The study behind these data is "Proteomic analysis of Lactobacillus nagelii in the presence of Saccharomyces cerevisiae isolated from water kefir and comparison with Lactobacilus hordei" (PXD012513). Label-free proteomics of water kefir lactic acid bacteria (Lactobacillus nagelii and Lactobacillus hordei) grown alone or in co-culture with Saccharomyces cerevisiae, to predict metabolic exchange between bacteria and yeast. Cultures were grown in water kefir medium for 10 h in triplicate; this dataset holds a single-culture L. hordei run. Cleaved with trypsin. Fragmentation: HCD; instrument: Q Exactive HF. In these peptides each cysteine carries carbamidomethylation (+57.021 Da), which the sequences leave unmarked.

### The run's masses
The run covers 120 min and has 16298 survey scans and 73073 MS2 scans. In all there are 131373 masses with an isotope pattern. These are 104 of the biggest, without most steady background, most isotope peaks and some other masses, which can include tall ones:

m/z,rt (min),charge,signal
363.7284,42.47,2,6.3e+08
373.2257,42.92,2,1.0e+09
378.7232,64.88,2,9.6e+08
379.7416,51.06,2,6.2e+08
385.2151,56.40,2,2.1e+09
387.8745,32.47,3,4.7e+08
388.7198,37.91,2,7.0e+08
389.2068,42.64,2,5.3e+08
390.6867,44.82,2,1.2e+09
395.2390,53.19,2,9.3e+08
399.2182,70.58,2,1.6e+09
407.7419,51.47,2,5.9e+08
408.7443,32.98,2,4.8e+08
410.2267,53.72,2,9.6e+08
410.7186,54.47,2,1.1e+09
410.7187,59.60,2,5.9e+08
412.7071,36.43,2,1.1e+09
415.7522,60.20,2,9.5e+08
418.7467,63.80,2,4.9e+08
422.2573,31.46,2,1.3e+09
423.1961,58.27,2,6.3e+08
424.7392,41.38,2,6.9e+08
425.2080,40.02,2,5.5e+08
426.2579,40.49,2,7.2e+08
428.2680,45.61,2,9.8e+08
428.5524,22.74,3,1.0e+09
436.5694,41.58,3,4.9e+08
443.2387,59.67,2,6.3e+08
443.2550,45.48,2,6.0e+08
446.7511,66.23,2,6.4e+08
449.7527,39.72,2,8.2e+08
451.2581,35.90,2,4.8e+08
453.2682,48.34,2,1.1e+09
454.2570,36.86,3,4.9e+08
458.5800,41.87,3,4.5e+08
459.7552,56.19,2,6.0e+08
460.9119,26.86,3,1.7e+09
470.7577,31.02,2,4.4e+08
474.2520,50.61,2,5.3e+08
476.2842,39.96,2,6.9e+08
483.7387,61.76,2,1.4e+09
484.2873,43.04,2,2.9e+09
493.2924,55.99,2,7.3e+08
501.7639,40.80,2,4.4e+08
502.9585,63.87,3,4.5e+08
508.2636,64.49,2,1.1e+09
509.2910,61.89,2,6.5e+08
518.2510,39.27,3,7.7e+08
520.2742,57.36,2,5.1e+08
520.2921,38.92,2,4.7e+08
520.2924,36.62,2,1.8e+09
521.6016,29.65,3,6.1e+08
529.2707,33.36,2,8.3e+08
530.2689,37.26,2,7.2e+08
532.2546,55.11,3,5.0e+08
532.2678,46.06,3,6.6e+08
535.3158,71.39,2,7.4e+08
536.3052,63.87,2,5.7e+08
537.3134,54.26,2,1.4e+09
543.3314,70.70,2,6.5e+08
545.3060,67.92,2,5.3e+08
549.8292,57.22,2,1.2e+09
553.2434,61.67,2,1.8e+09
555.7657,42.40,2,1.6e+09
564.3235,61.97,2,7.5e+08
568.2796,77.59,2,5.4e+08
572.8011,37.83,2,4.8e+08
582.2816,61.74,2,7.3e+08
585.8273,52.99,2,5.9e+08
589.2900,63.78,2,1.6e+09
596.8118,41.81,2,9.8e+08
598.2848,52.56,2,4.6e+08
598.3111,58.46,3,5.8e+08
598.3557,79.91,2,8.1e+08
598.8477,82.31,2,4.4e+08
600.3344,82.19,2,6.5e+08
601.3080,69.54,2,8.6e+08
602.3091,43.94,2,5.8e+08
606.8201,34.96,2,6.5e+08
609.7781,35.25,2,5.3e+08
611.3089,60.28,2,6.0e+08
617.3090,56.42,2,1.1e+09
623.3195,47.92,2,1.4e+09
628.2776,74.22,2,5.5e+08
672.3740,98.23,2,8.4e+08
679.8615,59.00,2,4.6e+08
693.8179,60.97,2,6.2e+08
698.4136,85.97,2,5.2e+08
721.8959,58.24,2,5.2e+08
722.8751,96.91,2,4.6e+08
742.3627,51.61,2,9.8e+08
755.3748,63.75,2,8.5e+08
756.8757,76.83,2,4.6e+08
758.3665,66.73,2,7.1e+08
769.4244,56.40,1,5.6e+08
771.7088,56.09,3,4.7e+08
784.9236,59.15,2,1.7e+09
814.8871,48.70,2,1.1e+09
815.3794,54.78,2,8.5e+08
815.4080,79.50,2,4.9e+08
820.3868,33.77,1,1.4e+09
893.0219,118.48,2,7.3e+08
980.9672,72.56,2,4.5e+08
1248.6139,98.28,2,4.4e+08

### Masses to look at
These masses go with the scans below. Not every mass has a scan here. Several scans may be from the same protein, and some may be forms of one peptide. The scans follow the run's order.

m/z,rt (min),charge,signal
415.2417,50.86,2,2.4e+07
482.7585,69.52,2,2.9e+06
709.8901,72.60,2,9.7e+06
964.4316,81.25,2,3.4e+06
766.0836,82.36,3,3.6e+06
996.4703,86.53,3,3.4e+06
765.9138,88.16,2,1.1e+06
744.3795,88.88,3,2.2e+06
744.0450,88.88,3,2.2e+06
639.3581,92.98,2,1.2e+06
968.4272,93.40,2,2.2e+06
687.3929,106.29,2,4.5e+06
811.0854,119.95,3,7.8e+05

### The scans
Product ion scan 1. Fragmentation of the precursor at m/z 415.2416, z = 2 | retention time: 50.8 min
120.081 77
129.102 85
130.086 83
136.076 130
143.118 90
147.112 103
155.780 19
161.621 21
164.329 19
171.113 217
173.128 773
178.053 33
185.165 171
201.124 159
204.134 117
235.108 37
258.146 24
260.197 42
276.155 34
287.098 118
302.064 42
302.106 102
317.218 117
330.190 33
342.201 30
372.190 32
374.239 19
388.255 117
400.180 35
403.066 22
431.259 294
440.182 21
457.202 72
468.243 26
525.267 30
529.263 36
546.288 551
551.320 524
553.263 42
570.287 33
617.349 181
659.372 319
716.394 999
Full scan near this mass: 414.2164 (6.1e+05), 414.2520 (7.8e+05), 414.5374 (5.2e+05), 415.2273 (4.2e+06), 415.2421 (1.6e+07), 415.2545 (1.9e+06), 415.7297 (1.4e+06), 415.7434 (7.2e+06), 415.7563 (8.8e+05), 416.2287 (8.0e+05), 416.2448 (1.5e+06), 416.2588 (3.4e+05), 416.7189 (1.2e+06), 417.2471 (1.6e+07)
Identified fragments: 260.197 is y2; 317.218 is y3; 659.372 is y6; 330.190 is y6++; 171.113 is b2; 400.180 is b4; 570.287 is b6; 553.263 is b6-NH3; 143.118 is a2; 372.190 is a4
ID: AVNDLGKI
Probability correct: 55%
Competing matches: LAEQQLK (prob. 10%); none of these (prob. 35%)
The fragments do not clearly separate these candidates.

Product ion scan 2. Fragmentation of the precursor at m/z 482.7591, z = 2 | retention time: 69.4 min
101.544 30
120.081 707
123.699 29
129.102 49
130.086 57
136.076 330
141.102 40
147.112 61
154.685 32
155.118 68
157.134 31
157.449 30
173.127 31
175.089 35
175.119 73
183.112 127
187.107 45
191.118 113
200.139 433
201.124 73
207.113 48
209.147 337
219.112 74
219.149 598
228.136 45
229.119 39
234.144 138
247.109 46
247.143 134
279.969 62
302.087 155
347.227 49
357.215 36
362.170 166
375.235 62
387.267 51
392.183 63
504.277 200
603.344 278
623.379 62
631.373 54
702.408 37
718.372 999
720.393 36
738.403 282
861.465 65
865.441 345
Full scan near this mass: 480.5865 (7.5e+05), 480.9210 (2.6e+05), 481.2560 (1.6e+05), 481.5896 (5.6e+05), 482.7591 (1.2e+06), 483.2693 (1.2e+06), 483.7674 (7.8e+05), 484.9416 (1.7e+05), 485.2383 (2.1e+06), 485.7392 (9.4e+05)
Identified fragments: 175.119 is y1; 375.235 is y3; 504.277 is y4; 603.344 is y5; 718.372 is y6; 865.441 is y7; 247.143 is b2; 362.170 is b3; 219.149 is a2; 173.127 is int(SI-CO); 183.112 is int(SI-H2O); 201.124 is int(SI); 229.119 is int(VE); 120.081 is imm(F)
ID: VFDVESIR
Probability correct: 99%

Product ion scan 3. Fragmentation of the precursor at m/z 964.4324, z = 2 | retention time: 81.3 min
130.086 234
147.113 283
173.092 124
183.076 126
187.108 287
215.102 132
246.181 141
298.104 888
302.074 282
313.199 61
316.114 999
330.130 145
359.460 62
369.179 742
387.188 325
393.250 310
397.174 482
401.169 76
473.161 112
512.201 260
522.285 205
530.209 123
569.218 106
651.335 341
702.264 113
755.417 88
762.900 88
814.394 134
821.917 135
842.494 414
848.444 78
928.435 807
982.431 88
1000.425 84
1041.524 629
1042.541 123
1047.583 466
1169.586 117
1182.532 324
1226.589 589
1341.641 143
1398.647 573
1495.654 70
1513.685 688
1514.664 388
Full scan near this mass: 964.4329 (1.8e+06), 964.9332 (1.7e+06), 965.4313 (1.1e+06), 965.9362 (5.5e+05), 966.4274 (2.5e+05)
Identified fragments: nothing assigned
ID: no confident match

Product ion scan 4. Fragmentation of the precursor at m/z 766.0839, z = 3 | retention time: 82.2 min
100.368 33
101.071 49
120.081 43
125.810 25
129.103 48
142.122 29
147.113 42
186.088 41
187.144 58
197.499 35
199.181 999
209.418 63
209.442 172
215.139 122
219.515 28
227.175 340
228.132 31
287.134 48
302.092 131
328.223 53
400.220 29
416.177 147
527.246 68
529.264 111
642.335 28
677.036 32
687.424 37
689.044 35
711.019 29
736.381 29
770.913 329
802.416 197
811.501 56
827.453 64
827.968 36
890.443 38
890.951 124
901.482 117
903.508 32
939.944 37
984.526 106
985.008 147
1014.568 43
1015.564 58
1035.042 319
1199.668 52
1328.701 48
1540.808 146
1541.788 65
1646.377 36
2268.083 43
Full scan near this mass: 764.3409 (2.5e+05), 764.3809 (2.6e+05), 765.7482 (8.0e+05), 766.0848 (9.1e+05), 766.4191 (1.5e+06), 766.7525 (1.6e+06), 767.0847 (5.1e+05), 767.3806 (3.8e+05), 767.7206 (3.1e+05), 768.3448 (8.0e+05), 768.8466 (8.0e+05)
Identified fragments: 147.113 is y1; 802.416 is y6; 901.482 is y7; 1014.568 is y8; 1199.668 is y10; 1540.808 is y13; 770.913 is y13++; 827.453 is y14++; 984.526 is y17++; 1035.042 is y18++; 227.175 is b2; 328.223 is b3; 642.335 is b6; 129.103 is y1-H2O; 199.181 is a2; 186.088 is int(GQ); 187.144 is int(IT-CO); 215.139 is int(IT); 287.134 is int(TGQ); 400.220 is int(ITGQ); 416.177 is int(TGQE); 527.246 is int(PDEGK); 101.071 is imm(Q); 1015.564 is y8 13C
ID: IITGQELPDEGKIVWQNNIK via the M+1 peak
Probability correct: 90%

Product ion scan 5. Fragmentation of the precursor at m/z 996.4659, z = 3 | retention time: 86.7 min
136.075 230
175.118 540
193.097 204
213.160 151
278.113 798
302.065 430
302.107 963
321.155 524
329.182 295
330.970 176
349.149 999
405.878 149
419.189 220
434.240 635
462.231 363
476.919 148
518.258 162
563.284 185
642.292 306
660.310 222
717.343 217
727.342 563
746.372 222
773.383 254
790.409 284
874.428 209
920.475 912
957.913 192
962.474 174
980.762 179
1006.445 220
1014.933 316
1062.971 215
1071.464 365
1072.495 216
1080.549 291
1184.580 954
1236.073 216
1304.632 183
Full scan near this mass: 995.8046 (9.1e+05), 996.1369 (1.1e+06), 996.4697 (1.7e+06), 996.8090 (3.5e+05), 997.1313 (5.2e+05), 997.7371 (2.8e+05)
Identified fragments: nothing assigned
ID: unidentified

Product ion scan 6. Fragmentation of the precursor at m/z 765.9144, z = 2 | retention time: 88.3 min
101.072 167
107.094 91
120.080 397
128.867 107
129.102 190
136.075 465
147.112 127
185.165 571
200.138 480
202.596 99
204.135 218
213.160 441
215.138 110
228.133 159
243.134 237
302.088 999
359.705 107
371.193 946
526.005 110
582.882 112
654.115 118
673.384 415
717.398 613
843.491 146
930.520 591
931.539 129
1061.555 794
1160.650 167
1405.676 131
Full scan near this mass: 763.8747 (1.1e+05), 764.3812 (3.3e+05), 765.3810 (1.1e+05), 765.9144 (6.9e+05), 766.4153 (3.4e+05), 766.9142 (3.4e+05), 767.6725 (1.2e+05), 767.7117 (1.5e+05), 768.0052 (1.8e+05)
Identified fragments: 147.112 is y1; 204.135 is y2; 673.384 is y7; 843.491 is y9; 930.520 is y10; 1061.555 is y11; 1160.650 is y12; 243.134 is b2; 371.193 is b3; 129.102 is y1-H2O; 215.138 is a2; 200.138 is int(QV-CO); 228.133 is int(QV); 101.072 is imm(Q)
ID: IEQVMSGLGIDAIGK
Probability correct: 99%

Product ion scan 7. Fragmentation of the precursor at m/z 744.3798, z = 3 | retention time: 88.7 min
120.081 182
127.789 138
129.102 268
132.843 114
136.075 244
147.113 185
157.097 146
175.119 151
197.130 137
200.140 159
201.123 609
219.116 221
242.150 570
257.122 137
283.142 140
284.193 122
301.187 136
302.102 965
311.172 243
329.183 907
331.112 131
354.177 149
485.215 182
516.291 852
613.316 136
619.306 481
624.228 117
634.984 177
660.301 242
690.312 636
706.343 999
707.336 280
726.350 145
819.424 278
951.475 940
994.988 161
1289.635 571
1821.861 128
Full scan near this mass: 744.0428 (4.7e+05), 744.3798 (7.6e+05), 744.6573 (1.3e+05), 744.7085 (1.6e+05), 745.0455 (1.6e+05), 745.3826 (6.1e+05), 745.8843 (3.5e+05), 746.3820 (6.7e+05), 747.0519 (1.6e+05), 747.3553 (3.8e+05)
Identified fragments: 147.113 is y1; 619.306 is y6; 706.343 is y7; 819.424 is y8; 1289.635 is y12; 951.475 is y18++; 994.988 is y19++; 242.150 is b3; 329.183 is b4; 129.102 is y1-H2O; 311.172 is b4-H2O; 301.187 is a4; 201.123 is int(LS); 257.122 is int(ANA); 283.142 is int(PAN); 354.177 is int(PANA); 485.215 is int(PANAM); 613.316 is int(PANAMK)
ID: AGLSPANAMKPMELLSGGEQTK via the M+1 peak
Probability correct: 90%

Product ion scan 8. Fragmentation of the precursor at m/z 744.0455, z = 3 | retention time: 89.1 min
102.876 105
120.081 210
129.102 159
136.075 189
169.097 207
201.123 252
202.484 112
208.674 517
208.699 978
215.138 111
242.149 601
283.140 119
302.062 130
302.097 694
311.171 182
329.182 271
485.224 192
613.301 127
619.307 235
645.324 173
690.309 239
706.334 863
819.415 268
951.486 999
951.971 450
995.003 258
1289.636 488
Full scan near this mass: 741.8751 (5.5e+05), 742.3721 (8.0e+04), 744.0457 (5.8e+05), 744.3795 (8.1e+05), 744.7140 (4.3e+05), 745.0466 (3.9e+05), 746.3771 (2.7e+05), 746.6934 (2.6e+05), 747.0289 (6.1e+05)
Identified fragments: 619.307 is y6; 706.334 is y7; 819.415 is y8; 1289.636 is y12; 645.324 is y12++; 951.486 is y18++; 995.003 is y19++; 242.149 is b3; 329.182 is b4; 129.102 is y1-H2O; 311.171 is b4-H2O; 169.097 is int(PA); 201.123 is int(LS); 283.140 is int(PAN)
ID: AGLSPANAMKPMELLSGGEQTK
Probability correct: 90%

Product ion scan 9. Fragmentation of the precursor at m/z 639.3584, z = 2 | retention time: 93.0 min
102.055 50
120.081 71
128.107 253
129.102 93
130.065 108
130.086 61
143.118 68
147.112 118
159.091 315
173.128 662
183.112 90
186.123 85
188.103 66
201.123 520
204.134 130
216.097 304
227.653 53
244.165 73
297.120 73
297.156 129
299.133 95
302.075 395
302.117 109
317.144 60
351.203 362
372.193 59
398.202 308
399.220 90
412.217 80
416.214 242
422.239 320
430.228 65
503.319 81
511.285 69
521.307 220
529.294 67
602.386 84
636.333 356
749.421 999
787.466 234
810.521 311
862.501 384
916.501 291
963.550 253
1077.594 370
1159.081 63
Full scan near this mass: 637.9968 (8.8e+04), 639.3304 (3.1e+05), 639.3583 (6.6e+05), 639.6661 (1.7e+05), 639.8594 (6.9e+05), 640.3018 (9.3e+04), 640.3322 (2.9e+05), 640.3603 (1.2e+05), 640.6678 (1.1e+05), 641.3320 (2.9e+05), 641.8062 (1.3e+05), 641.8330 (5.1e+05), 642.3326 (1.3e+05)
Identified fragments: 147.112 is y1; 204.134 is y2; 351.203 is y3; 422.239 is y4; 521.307 is y5; 636.333 is y6; 749.421 is y7; 862.501 is y8; 963.550 is y9; 1077.594 is y10; 201.123 is b2; 416.214 is b4; 529.294 is b5; 129.102 is y1-H2O; 130.086 is y1-NH3; 186.123 is y2-H2O; 183.112 is b2-H2O; 297.156 is b3-H2O; 398.202 is b4-H2O; 511.285 is b5-H2O; 173.128 is a2; 188.103 is int(TN-CO); 216.097 is int(TN); 299.133 is int(TNT-H2O); 317.144 is int(TNT); 430.228 is int(TNTI); 120.081 is imm(F)
ID: VTNTIIDVAFGK
Probability correct: 99%

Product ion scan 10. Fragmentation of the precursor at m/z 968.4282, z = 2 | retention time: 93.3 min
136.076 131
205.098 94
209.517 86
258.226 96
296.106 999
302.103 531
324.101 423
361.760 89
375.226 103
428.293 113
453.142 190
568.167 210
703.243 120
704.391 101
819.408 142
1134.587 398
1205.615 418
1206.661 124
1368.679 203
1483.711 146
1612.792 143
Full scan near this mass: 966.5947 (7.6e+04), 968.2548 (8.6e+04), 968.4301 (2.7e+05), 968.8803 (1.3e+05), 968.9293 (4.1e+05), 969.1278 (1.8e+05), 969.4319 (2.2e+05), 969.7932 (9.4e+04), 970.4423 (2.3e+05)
Identified fragments: 375.226 is y3; 704.391 is y6; 819.408 is y7; 1134.587 is y10; 1205.615 is y11; 1368.679 is y12; 1483.711 is y13; 324.101 is b2; 453.142 is b3; 568.167 is b4; 296.106 is a2; 136.076 is imm(Y)
ID: CYEDYATTLDESLLDK
Probability correct: 99%

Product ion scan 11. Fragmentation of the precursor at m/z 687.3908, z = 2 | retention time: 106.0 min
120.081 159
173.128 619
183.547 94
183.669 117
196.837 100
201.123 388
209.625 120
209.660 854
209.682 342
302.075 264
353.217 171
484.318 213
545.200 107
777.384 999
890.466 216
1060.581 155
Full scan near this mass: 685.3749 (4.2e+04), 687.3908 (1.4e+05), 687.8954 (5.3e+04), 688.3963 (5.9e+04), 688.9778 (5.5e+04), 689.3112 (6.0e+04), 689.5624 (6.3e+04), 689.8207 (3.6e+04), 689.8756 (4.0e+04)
Identified fragments: 777.384 is y8; 890.466 is y9; 1060.581 is y11; 201.123 is b2; 484.318 is b5; 353.217 is b4-H2O; 173.128 is a2; 120.081 is imm(F)
ID: SILGIIPNFGGSAK
Probability correct: 90%

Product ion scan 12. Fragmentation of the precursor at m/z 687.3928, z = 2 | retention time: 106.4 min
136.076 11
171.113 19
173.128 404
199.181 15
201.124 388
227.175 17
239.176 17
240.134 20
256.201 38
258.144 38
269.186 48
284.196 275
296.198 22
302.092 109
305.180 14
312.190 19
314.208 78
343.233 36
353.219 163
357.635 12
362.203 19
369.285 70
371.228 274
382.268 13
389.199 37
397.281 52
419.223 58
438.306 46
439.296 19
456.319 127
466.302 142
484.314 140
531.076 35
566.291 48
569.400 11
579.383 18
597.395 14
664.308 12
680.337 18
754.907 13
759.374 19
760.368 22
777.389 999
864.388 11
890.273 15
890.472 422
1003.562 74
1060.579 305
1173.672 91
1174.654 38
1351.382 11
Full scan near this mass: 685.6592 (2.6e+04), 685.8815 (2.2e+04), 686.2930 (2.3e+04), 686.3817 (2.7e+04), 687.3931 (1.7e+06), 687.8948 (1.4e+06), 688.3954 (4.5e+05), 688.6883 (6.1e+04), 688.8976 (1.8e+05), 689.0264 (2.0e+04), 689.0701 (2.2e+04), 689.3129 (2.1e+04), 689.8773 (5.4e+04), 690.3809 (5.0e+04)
Same precursor as scan 11 and at about the same time. Shared peaks include scan 11's b2, b5, y8, y9 and y11.
Identified fragments: 305.180 is y3; 362.203 is y4; 419.223 is y5; 566.291 is y6; 680.337 is y7; 777.389 is y8; 389.199 is y8++; 890.472 is y9; 1003.562 is y10; 1060.579 is y11; 1173.672 is y12; 201.124 is b2; 314.208 is b3; 371.228 is b4; 484.314 is b5; 597.395 is b6; 759.374 is y8-H2O; 760.368 is y8-NH3; 296.198 is b3-H2O; 353.219 is b4-H2O; 466.302 is b5-H2O; 579.383 is b6-H2O; 173.128 is a2; 343.233 is a4; 456.319 is a5; 569.400 is a6; 171.113 is int(LG); 199.181 is int(IL-CO); 227.175 is int(IL); 284.196 is int(ILG); 397.281 is int(ILGI)
ID: SILGIIPNFGGSAK
Probability correct: 99%

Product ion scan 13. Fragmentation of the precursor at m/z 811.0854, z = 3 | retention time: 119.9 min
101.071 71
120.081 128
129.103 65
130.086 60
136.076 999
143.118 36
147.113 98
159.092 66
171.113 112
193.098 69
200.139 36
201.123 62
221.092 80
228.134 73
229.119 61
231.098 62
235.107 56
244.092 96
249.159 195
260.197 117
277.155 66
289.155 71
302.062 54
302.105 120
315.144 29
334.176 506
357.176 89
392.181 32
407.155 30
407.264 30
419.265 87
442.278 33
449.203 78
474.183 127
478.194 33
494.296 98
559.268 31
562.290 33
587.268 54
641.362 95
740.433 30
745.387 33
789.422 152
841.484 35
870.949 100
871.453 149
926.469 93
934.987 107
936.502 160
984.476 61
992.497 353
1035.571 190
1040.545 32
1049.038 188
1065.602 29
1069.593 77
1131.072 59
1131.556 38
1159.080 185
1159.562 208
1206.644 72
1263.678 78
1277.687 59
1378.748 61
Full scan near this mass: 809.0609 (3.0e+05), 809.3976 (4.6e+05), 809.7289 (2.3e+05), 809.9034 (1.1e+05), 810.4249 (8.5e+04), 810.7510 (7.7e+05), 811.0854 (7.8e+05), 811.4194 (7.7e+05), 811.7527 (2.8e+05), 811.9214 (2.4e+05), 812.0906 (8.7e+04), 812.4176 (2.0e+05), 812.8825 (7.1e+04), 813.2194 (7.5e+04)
Identified fragments: 147.113 is y1; 260.197 is y2; 407.264 is y3; 494.296 is y4; 641.362 is y5; 740.433 is y6; 841.484 is y7; 1069.593 is y9; 1206.644 is y10; 1277.687 is y11; 1378.748 is y12; 789.422 is y14++; 870.949 is y15++; 934.987 is y16++; 992.497 is y17++; 1049.038 is y18++; 1159.080 is y20++; 171.113 is b2; 334.176 is b3; 562.290 is b5; 129.103 is y1-H2O; 130.086 is y1-NH3; 745.387 is y13-NH3++; 926.469 is y16-NH3++; 143.118 is a2; 193.098 is int(GY-CO); 201.123 is int(TV); 221.092 is int(GY); 229.119 is int(LD); 235.107 is int(YA); 244.092 is int(DQ); 249.159 is int(YL-CO); 277.155 is int(YL); 357.176 is int(LDQ); 392.181 is int(YLD); 407.155 is int(DQY); 449.203 is int(GYLD); 478.194 is int(DQYA); 101.071 is imm(Q); 120.081 is imm(F); 136.076 is imm(Y); 871.453 is y15++ 13C
ID: IGYLDQYAQTAHDLTVFSFLK via the M+1 peak
Probability correct: 99%

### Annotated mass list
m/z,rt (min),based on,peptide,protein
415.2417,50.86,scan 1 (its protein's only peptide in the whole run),AVNDLGKI (uncertain),"flgF, if the peptide is right (rests on one peptide)"
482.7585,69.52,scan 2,VFDVESIR,ABC transporter ATP-binding protein (A0A3Q8CC01)
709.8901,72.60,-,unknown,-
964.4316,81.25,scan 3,unknown,-
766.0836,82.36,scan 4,IITGQELPDEGKIVWQNNIK via the M+1 peak,ABC transporter ATP-binding protein (A0A3Q8CC01)
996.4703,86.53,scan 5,unknown,-
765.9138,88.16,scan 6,IEQVMSGLGIDAIGK,ABC transporter ATP-binding protein (A0A3Q8CC01)
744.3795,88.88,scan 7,AGLSPANAMKPMELLSGGEQTK via the M+1 peak,ABC transporter ATP-binding protein (A0A3Q8CC01)
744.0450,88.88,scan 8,AGLSPANAMKPMELLSGGEQTK,ABC transporter ATP-binding protein (A0A3Q8CC01)
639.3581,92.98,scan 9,VTNTIIDVAFGK,ABC transporter ATP-binding protein (A0A3Q8CC01)
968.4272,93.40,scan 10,CYEDYATTLDESLLDK,ABC transporter ATP-binding protein (A0A3Q8CC01)
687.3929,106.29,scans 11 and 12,SILGIIPNFGGSAK,ABC transporter ATP-binding protein (A0A3Q8CC01)
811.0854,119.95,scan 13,IGYLDQYAQTAHDLTVFSFLK via the M+1 peak,ABC transporter ATP-binding protein (A0A3Q8CC01)

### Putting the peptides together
- Scans 2, 4, 6, 7, 8, 9, 10, 11, 12 and 13: 8 peptides of ABC transporter ATP-binding protein (BSQ49_00885, A0A3Q8CC01, Liquorilactobacillus hordei). These scans cover residues 48-88, 104-119, 139-153, 222-233, 365-378, 424-445 and 504-511 of its 515 residues.